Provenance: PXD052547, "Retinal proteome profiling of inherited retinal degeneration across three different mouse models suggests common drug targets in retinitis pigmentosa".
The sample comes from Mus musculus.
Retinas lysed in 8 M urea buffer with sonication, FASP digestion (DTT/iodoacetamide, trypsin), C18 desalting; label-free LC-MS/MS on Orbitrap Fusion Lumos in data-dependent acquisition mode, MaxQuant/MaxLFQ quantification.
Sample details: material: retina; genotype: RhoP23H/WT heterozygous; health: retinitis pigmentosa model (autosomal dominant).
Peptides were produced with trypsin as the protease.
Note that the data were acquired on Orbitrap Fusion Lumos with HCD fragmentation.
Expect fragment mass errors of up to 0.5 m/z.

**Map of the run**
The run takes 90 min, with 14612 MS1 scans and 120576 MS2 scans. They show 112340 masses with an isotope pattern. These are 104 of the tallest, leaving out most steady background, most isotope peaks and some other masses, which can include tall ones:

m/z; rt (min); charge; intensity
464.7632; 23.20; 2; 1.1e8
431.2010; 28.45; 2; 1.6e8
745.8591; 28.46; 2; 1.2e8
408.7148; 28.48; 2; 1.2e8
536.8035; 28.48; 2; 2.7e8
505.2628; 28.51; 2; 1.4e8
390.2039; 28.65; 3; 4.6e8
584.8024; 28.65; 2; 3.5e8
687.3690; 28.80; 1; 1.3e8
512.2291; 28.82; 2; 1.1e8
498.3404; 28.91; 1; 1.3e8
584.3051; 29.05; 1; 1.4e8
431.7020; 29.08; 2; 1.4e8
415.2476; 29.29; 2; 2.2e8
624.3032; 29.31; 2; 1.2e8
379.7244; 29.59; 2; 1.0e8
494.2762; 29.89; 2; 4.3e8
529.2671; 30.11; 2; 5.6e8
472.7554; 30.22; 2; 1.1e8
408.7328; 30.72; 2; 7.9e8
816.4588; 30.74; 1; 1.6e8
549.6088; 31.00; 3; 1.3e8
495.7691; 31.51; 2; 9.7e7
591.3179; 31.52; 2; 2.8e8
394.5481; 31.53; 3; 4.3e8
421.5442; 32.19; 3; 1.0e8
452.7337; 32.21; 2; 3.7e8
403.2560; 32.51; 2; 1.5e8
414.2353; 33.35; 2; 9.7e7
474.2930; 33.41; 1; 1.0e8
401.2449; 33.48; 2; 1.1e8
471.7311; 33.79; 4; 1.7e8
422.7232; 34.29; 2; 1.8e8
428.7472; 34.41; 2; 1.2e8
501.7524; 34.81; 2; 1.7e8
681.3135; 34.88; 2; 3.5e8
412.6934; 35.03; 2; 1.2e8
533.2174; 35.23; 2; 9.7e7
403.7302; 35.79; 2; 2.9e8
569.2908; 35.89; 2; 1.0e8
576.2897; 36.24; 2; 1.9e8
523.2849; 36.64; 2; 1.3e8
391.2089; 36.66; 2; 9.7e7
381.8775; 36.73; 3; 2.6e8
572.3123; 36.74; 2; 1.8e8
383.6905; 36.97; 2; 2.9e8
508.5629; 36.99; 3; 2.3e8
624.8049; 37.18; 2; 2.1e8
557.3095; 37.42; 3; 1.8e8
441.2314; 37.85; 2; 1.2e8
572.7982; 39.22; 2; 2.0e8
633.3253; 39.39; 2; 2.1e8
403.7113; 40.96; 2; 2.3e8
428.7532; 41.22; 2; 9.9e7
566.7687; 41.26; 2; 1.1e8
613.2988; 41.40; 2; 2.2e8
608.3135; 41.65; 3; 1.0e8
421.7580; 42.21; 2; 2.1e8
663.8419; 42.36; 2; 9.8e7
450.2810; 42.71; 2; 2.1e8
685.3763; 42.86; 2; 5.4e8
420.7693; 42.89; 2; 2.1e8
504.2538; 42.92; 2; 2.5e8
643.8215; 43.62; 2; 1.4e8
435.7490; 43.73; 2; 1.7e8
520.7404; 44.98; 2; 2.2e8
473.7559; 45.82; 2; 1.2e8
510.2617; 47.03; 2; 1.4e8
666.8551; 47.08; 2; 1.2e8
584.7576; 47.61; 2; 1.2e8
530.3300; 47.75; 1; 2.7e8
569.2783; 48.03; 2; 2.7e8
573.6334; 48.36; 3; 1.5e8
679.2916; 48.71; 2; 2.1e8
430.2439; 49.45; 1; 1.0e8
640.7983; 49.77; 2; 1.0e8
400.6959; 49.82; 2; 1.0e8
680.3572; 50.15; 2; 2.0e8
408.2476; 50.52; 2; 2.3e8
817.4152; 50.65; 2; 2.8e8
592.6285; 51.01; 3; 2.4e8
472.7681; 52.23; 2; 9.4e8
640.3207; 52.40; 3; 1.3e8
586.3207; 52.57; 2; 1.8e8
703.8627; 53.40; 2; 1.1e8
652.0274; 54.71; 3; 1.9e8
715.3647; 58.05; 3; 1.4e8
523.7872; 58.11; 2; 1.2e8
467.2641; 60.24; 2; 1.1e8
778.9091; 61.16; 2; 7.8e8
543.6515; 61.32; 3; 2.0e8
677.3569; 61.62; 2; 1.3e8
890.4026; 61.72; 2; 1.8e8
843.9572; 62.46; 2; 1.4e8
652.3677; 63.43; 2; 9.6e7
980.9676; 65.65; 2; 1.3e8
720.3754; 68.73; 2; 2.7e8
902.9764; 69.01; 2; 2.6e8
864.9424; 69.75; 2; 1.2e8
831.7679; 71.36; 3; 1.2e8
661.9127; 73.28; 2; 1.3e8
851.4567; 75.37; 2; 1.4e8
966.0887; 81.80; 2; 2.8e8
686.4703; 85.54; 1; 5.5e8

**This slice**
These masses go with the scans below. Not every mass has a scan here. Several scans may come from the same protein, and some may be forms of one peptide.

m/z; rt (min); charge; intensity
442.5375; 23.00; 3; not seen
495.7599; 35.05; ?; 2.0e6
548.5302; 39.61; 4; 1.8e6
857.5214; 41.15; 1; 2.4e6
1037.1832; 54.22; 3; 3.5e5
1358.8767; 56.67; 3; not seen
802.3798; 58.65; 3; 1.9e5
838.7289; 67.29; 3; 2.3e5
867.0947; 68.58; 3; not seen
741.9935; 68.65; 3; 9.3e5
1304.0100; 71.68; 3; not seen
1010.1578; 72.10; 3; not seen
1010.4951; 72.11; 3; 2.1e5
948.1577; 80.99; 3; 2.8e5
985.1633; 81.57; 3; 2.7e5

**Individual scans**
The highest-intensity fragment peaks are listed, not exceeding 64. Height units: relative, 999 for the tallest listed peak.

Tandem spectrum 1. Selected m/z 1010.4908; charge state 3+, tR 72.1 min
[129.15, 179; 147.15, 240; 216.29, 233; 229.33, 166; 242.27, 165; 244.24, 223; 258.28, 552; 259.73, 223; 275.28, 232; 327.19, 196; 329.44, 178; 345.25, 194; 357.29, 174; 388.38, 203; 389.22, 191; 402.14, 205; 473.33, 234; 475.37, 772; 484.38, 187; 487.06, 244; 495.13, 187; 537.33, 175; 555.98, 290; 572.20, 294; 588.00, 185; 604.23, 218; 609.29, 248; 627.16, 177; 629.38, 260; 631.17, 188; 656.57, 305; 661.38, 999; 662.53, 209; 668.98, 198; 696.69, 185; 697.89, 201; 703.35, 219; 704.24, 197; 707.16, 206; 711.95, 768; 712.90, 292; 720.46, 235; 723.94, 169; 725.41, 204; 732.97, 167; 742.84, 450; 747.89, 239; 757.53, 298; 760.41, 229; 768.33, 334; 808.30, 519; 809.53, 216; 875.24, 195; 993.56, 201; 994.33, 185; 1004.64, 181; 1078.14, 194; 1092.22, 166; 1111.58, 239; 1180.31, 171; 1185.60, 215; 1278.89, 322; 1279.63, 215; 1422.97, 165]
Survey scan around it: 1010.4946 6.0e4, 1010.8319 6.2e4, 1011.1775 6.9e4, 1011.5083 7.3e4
Potential peptides:
1. SGLSQVNQHDIDQLQSDAVN(+0.98)AFGESLQK (confidence 40%)
2. SGLSQVNQHDIDQLQ(+0.98)SDAVNAFGESLQK (confidence 25%)
3. SGLSQVNQHDIDQLQSDAVNAFGESLQK picked at isotope +1 (confidence 15%)
4. none of these (confidence 20%)
Source protein: MKIAA0225 protein (Nup205, Q6ZQG1), if the peptide is right
Assignments (first sequence): y1-H2O 129.15 | y1 147.15 | b3 258.28 | y2 275.28 | b4-H2O 327.19 | b4 345.25 | y3 388.38 | b5 473.33 | y4 475.37 | b6 572.20 | y5 604.23 | y6 661.38 | y6 M+1 662.53 | b13^2 711.95 | y14^2 747.89 | b14^2 768.33 | y7 808.30 | precursor-H2O^3 1004.64 | b21^2 1111.58 | y12 1279.63

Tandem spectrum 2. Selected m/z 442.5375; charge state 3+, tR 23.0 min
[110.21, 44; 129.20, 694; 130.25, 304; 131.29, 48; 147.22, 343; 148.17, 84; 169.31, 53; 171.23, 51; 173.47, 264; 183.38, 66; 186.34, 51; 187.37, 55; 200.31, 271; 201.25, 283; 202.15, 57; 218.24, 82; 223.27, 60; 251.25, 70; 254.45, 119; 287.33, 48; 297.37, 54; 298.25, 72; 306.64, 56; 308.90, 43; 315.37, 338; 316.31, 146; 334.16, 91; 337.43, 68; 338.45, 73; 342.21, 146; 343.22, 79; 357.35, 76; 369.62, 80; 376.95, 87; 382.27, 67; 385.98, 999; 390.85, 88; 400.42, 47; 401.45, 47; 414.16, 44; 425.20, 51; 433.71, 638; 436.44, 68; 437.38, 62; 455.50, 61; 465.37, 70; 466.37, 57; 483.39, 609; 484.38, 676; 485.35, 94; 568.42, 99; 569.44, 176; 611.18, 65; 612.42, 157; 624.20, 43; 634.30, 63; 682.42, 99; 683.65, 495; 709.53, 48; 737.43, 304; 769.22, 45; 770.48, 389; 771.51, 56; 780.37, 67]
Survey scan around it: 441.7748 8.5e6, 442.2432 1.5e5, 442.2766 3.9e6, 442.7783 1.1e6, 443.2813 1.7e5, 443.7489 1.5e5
Potential peptides:
1. GNSGGDGPAGPPGER picked at isotope +1 (confidence 25%)
2. none of these (confidence 75%)
Source protein: Collagen alpha-1(V) chain (Col5a1, O88207), if the peptide is right
Assignments: y2-NH3 287.33 | b4-H2O 298.25 | y7^2 342.21 | b9^2 357.35 | b10-H2O^2 376.95 | b10^2 385.98 | y8^2 390.85 | y13-H2O^2 568.42 | y6 612.42 | y7 683.65 | b10 770.48 | b10 M+1 771.51

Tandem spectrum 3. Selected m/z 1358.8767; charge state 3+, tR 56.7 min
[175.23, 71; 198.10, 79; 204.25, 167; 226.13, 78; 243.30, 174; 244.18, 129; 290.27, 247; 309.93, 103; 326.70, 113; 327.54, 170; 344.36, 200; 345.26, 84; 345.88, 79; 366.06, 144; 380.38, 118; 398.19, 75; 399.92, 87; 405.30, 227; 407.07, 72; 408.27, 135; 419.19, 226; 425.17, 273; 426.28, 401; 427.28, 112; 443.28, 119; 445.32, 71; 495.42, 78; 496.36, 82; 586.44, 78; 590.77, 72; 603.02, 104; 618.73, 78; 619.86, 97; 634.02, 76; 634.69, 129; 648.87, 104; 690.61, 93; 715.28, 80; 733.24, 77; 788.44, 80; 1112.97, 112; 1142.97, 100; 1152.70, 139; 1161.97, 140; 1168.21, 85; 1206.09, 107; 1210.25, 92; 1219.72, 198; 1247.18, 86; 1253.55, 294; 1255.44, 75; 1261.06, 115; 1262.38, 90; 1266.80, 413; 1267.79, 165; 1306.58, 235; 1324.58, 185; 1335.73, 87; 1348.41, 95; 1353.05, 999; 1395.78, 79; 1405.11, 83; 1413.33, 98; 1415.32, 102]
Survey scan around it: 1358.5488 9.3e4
Potential peptides:
1. QNTVC(+57.02)EEC(+57.02)PEGTYSDEANHVDPC(+57.02)LPC(+57.02)TVC(+57.02)EDTER picked at isotope +3 (confidence 65%)
2. QNTVC(+57.02)EEC(+57.02)PEGTYSDEAN(+0.98)HVDPC(+57.02)LPC(+57.02)TVC(+57.02)EDTER picked at isotope +2 (confidence 20%)
3. none of these (confidence 15%)
Source protein: Tumor necrosis factor receptor superfamily member 16 (Ngfr, Q9Z0W1)
Assignments (first sequence): y1 175.23 | b2-NH3 226.13 | b2 243.30 | b3 344.36 | y3 405.30 | b4-NH3 426.28 | b4-NH3 M+1 427.28 | b4 443.28 | b5-NH3 586.44 | y10^2 634.02 | y11^2 690.61 | a10 1219.72 | y10 1266.80 | y10 M+1 1267.79 | y24^2 1413.33

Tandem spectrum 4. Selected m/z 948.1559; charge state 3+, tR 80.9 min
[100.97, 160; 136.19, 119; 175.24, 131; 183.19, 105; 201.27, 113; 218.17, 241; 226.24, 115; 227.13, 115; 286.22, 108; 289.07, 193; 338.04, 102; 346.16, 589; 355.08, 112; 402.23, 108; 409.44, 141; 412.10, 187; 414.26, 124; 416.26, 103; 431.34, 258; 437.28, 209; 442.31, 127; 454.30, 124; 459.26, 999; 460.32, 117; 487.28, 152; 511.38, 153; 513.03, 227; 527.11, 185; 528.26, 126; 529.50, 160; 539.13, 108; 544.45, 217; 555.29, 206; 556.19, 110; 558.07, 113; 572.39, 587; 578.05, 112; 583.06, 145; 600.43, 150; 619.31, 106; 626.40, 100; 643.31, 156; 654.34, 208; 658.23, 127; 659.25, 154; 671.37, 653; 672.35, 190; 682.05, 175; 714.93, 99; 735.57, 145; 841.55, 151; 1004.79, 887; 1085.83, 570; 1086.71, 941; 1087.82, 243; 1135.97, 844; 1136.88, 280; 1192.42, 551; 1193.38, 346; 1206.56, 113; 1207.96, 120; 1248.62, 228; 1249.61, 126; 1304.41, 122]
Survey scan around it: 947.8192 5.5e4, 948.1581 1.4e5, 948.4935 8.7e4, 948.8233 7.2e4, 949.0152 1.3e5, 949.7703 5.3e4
Potential peptides:
1. GC(+57.02)QLLVYPGAFNLTTGPAHWELLQR picked at isotope +1 (confidence 55%)
2. GC(+57.02)QLLVYPGAFN(+0.98)LTTGPAHWELLQR (confidence 25%)
3. none of these (confidence 20%)
Source protein: Omega-amidase NIT2 (Nit2, Q9JHW2)
Assignments (first sequence): immonium Y 136.19 | y1 175.24 | b2 218.17 | y2-NH3 286.22 | b3 346.16 | y3 416.26 | b4 459.26 | b4 M+1 460.32 | y4-H2O 511.38 | y4 529.50 | b5-NH3 555.29 | b5 572.39 | b6-NH3 or y11^2 654.34 | b6 671.37 | b6 M+1 672.35 | y18^2 1004.79 | y19^2 1085.83 | y20^2 1135.97 | y21^2 1192.42 | b11 or y10 1206.56 | y22^2 1248.62

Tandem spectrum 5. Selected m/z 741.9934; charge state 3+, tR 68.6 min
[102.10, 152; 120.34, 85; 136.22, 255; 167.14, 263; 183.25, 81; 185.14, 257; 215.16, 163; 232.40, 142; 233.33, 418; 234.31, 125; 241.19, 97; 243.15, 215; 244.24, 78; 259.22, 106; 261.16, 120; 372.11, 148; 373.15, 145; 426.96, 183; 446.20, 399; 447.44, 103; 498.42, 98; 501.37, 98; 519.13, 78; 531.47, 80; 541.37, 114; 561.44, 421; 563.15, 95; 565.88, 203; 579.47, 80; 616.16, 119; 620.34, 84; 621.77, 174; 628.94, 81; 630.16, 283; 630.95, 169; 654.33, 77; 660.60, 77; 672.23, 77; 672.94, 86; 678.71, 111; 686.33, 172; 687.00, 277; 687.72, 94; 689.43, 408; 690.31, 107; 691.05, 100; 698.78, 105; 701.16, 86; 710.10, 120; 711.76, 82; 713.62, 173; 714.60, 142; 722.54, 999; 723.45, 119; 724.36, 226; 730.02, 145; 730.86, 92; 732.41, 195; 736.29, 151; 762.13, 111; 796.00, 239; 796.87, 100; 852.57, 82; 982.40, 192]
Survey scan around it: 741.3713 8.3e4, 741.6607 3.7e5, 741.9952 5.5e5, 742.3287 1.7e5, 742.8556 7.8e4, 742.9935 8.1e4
Potential peptides:
1. EMEENFALEAANYEDTIGR with a sodium ion in place of a proton (+21.982 Da) (unlocalised) (confidence 90%)
Source protein: Vimentin (Vim, P20152) (or a close relative)
Assignments: a1 102.10 | immonium Y 136.22 | y2-NH3 215.16 | a2 233.33 | b2-H2O 243.15 | b2 261.16 | b3-H2O 372.11 | y4 446.20 | b4 519.13 | y5 561.44 | b5-NH3 616.16 | y6-H2O 672.23 | b12^2 686.33 | y13^2 722.54 | precursor-H2O^3 736.29 | y17^2 982.40

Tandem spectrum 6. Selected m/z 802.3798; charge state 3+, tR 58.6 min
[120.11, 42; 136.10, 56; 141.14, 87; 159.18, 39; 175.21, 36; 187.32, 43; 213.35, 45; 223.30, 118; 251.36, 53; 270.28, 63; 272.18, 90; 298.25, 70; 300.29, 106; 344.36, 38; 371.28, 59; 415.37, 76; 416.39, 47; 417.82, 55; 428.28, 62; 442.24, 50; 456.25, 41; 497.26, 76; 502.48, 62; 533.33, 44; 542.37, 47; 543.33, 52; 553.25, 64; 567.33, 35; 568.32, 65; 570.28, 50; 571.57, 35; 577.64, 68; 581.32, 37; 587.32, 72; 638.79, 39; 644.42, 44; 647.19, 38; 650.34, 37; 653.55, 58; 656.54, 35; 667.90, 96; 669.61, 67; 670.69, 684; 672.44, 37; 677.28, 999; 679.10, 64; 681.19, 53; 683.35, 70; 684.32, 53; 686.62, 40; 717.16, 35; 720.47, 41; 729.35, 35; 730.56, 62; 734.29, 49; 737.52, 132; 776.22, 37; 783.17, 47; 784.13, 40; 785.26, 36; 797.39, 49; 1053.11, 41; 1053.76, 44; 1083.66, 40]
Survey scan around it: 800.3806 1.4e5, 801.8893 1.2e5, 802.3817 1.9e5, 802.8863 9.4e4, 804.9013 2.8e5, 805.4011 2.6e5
Potential peptides:
1. IWDYTQDAC(+57.02)VSTLN(+0.98)GHTAPVR (confidence 70%)
2. IWDYTQ(+0.98)DAC(+57.02)VSTLNGHTAPVR (confidence 10%)
3. none of these (confidence 20%)
Source protein: WD repeat domain 17 (Wdr17, E9Q271), if the peptide is right
Assignments (first sequence): immonium Y 136.10 | immonium W 159.18 | y1 175.21 | a2 or y5^2 272.18 | b2 300.29 | y3 371.28 | b3 415.37 | y4 442.24 | y5 543.33 | b11^2 670.69 | y7 737.52 | y19^2 1053.76

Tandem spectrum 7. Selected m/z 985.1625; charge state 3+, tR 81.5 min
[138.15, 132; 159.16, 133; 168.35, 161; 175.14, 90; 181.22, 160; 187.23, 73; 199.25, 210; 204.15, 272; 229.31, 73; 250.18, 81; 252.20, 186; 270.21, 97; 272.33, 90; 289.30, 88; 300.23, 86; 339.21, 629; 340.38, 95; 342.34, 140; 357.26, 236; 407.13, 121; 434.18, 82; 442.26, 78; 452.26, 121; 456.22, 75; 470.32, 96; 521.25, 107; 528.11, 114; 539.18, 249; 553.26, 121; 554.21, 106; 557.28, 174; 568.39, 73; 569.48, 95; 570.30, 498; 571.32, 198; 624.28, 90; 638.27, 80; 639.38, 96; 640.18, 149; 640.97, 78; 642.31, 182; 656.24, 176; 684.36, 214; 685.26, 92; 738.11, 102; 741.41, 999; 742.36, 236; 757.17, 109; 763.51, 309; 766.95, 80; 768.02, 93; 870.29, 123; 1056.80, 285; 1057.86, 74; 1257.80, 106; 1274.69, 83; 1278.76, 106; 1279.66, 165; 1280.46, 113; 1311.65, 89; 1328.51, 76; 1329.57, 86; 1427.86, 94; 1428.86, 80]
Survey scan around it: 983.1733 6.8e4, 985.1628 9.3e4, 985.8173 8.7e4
Potential peptides:
1. LDLWNLNNDTEVPTASISVEGNPALNR picked at isotope +1 (confidence 65%)
2. LDLWNLNN(+0.98)DTEVPTASISVEGNPALNR (confidence 15%)
3. LDLWNLN(+0.98)NDTEVPTASISVEGNPALNR (confidence 10%)
Source protein: Cytoplasmic dynein 1 intermediate chain 2 (Dync1i2, O88487)
Assignments (first sequence): immonium W 159.16 | y1 175.14 | b2 229.31 | y2 289.30 | b3 342.34 | y4-NH3 456.22 | y5-NH3 553.26 | y5 570.30 | y5 M+1 571.32 | b5-H2O 624.28 | b5 642.31 | y6 684.36 | y6 M+1 685.26 | y7 741.41 | y7 M+1 742.36 | y15^2 763.51 | y8 870.29 | b11-NH3 1311.65 | b11 1328.51

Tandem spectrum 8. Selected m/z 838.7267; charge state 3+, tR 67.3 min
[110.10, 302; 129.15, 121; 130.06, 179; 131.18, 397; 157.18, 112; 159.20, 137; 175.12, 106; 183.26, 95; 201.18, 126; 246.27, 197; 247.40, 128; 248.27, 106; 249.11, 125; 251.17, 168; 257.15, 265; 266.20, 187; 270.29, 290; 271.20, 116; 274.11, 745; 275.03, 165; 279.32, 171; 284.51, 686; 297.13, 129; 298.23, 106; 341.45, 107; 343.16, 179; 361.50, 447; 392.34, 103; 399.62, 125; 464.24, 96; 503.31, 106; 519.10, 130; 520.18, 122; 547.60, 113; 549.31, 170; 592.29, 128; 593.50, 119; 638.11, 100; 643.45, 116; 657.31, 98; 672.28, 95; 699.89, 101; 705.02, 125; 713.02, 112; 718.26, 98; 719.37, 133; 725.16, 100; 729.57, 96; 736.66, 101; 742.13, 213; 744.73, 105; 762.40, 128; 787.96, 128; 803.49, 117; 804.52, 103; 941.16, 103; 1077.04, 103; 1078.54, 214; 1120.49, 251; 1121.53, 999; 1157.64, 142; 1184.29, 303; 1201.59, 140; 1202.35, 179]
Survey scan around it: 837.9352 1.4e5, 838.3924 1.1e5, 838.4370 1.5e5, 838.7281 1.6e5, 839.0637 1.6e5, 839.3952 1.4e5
Potential peptides:
1. IC(+57.02)SWSLDMLSHPQDSMELVHK picked at isotope +1 (confidence 65%)
2. none of these (confidence 35%)
Source protein: Cytoplasmic dynein 1 intermediate chain 2 (Dync1i2, O88487), if the peptide is right
Assignments: immonium H 110.10 | immonium W 159.20 | y4^2 249.11 | y2 284.51 | b3 361.50 | b4 547.60 | b6-H2O 729.57 | b20^2 1184.29

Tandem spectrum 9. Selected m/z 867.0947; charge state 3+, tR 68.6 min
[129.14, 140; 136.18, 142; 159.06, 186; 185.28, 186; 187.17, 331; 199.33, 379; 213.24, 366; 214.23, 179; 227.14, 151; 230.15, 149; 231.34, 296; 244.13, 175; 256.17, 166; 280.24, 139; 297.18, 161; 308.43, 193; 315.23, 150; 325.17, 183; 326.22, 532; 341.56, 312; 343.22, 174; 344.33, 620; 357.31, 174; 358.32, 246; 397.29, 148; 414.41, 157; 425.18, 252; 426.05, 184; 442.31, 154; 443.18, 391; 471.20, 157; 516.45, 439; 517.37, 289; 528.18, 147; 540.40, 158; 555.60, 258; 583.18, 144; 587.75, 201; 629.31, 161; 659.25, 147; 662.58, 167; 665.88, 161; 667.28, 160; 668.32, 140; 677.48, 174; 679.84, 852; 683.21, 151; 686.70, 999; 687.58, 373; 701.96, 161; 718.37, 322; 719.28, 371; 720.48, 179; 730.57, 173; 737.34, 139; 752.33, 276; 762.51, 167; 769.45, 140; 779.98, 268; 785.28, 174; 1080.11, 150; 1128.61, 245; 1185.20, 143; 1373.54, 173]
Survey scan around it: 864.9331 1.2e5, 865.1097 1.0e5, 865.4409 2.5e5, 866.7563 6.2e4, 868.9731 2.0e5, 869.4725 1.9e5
Potential peptides:
1. ETLVQDNIQWPTGLAVDYHNER picked at isotope +1 (confidence 25%)
2. ETLVQDNIQWPTGLAVDYHN(+0.98)ER (confidence 10%)
3. ETLVQ(+0.98)DNIQWPTGLAVDYHNER (confidence 5%)
4. none of these (confidence 60%)
Source protein: Prolow-density lipoprotein receptor-related protein 1 (Lrp1, Q91ZX7), if the peptide is right
Assignments (first sequence): immonium Y 136.18 | immonium W 159.06 | b2-H2O 213.24 | b2 231.34 | b3-H2O 326.22 | b3 344.33 | b4 443.18 | y4 555.60 | y12^2 686.70 | y5 718.37

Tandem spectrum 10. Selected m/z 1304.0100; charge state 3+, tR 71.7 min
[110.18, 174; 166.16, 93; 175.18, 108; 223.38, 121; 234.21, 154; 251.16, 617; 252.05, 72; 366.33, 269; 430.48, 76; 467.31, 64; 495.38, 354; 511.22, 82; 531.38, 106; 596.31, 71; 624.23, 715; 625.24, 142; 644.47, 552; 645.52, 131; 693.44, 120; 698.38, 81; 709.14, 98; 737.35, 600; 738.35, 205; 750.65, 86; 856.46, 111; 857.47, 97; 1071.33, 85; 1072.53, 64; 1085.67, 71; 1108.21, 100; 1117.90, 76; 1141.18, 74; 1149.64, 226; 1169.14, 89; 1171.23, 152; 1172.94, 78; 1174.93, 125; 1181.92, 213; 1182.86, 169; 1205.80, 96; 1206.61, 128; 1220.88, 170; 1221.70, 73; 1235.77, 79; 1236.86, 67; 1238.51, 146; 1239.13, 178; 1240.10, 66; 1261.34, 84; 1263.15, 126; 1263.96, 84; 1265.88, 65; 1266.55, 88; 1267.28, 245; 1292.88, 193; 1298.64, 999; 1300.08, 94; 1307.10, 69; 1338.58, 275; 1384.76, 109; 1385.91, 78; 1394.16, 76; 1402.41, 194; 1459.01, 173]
Potential peptides:
1. LHDEEIQELQAQIQEQ(+0.98)HVQIDVDVSKPDLTAALR (confidence 20%)
2. LHDEEIQELQAQIQ(+0.98)EQHVQIDVDVSKPDLTAALR (confidence 15%)
3. LHDEEIQELQAQIQEQHVQIDVDVSKPDLTAALR picked at isotope +1 (confidence 10%)
4. LHDEEIQELQAQIQEQHVQ(+0.98)IDVDVSKPDLTAALR (confidence 10%)
5. none of these (confidence 45%)
Source protein: Vimentin (Vim, P20152), if the peptide is right
Assignments (first sequence): immonium H 110.18 | y1 175.18 | b2 251.16 | b3 366.33 | y4 430.48 | a4 467.31 | b4 495.38 | y5 531.38 | a5 596.31 | b5 624.23 | b5 M+1 625.24 | y6 644.47 | y6 M+1 645.52 | b6 737.35 | b6 M+1 738.35 | y14^2 750.65 | y8 856.46 | b18^2 1085.67 | b19^2 1149.64 | y32^3 1220.88 | b10 1235.77 | b10 M+1 1236.86 | y22^2 1239.13 | y33^3 1266.55 | y24^2 1338.58 | y13 1384.76 | y13 M+1 1385.91 | y25^2 1402.41 | y26^2 1459.01

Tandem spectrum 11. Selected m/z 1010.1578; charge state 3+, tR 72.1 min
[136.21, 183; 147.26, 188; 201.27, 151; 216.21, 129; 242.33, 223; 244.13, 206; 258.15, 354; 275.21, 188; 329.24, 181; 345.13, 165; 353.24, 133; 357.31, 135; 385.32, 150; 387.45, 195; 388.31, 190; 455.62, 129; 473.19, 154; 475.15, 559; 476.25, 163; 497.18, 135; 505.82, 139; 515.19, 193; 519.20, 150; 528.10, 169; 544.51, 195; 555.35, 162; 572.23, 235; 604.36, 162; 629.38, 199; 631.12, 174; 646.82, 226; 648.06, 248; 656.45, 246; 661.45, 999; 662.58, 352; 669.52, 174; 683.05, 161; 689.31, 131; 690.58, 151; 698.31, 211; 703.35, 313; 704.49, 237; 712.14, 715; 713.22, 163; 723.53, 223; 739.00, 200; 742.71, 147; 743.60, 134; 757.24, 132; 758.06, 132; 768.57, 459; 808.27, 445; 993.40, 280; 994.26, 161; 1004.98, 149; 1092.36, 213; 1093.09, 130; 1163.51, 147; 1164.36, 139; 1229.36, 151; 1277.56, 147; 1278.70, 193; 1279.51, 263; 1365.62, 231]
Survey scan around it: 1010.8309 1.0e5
Potential peptides:
1. SGLSQVNQHDIDQLQSDAVNAFGESLQK (confidence 99%)
Source protein: MKIAA0225 protein (Nup205, Q6ZQG1)
Assignments: y1 147.26 | b3 258.15 | y2 275.21 | b4 345.13 | b5 473.19 | y4 475.15 | y9^2 497.18 | b6 572.23 | y5 604.36 | b12^2 648.06 | y6 661.45 | y6 M+1 662.58 | b13^2 712.14 | b14^2 768.57 | y7 808.27 | y9 993.40 | y9 M+1 994.26 | y10 1092.36 | y11 1163.51 | y22^2 1229.36 | b24^2 or b12-NH3 1277.56 | y12 or y23^2 1278.70 | y13 1365.62

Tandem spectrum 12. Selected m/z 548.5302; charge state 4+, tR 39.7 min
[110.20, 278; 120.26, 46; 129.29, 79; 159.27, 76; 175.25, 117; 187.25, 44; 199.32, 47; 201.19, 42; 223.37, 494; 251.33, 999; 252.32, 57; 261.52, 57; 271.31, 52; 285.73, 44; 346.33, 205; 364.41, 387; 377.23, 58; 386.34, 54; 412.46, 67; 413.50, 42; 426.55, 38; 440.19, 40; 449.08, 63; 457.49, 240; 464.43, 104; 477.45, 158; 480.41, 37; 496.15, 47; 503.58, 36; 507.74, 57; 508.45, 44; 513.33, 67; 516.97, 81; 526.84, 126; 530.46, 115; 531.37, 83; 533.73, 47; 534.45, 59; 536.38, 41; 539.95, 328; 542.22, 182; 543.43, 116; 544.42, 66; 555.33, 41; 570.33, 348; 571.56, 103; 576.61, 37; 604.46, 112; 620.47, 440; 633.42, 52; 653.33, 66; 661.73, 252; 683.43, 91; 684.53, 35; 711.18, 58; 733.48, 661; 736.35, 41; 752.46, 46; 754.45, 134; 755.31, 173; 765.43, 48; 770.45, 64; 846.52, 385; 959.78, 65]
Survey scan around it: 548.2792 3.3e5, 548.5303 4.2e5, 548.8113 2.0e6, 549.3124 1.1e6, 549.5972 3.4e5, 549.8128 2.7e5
Potential peptides:
1. EGAKRADANLLTDTGTESSPR picked at isotope +2 (confidence 65%)
2. none of these (confidence 35%)
Source protein: Exosome complex component RRP46 (Exosc5, Q9CRA8), if the peptide is right
Assignments: a2 159.27 | y1 175.25 | b2 187.25 | b4 386.34 | b9^2 457.49 | y10-H2O^2 516.97 | b5 542.22 | b11^2 570.33 | y7 733.48 | b19^2 959.78

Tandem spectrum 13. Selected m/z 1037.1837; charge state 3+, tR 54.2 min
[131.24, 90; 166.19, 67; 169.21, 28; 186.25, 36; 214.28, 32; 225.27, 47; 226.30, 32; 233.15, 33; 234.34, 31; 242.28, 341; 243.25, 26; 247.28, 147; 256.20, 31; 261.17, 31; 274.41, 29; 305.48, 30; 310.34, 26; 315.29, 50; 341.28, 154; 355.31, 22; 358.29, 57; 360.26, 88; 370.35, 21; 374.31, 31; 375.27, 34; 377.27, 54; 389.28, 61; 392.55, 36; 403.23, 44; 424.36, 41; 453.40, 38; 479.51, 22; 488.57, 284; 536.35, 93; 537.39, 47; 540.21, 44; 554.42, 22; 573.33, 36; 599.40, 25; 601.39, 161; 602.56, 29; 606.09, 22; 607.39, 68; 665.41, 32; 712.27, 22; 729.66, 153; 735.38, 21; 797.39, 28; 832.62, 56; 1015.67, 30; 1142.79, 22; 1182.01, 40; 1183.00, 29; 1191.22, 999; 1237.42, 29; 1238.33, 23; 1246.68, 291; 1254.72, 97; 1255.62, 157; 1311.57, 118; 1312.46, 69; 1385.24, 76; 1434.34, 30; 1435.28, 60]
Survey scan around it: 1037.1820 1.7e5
Potential peptides:
1. LQVM(+15.99)IQPSEDIVRPEN(+0.98)GPEQPQAGSSASK (confidence 80%)
2. LQVM(+15.99)IQPSEDIVRPENGPEQ(+0.98)PQAGSSASK (confidence 10%)
3. none of these (confidence 10%)
Source protein: Sodium- and chloride-dependent GABA transporter 1 (Slc6a1, P31648)
Assignments (first sequence): a2 214.28 | b2-NH3 225.27 | b2 242.28 | b3 341.28 | y4-H2O 374.31 | y4-NH3 375.27 | y6 536.35 | b5 601.39 | b5 M+1 602.56 | y7 607.39 | b6 729.66 | y9 832.62 | y22^2 1142.79 | y23^2 1191.22 | y25^2 1311.57 | y26^2 1385.24

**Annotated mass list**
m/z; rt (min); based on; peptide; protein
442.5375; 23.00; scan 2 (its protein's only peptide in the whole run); GNSGGDGPAGPPGER picked at isotope +1 (only a guess); Col5a1, if the peptide is right (rests on one peptide)
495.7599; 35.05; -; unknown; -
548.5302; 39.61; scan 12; EGAKRADANLLTDTGTESSPR picked at isotope +2 (uncertain); Exosc5, if the peptide is right
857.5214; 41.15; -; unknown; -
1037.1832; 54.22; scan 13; LQVM(+15.99)IQPSEDIVRPEN(+0.98)GPEQPQAGSSASK (site uncertain); Slc6a1
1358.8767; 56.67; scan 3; QNTVC(+57.02)EEC(+57.02)PEGTYSDEANHVDPC(+57.02)LPC(+57.02)TVC(+57.02)EDTER picked at isotope +3 (uncertain); Ngfr
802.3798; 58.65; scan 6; IWDYTQDAC(+57.02)VSTLN(+0.98)GHTAPVR (uncertain); Wdr17, if the peptide is right
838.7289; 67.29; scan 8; IC(+57.02)SWSLDMLSHPQDSMELVHK picked at isotope +1 (uncertain); Dync1i2, if the peptide is right
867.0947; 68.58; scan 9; ETLVQDNIQWPTGLAVDYHNER picked at isotope +1 (only a guess); Lrp1, if the peptide is right
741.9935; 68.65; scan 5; EMEENFALEAANYEDTIGR with a sodium ion in place of a proton (+21.982 Da); the site is not settled; Vim (or a close relative)
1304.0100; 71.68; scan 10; LHDEEIQELQAQIQEQ(+0.98)HVQIDVDVSKPDLTAALR (only a guess); Vim, if the peptide is right
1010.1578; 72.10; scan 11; SGLSQVNQHDIDQLQSDAVNAFGESLQK; Nup205
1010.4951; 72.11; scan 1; SGLSQVNQHDIDQLQSDAVN(+0.98)AFGESLQK (only a guess); Nup205, if the peptide is right
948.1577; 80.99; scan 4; GC(+57.02)QLLVYPGAFNLTTGPAHWELLQR picked at isotope +1 (uncertain); Nit2
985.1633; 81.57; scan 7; LDLWNLNNDTEVPTASISVEGNPALNR picked at isotope +1 (modification uncertain); Dync1i2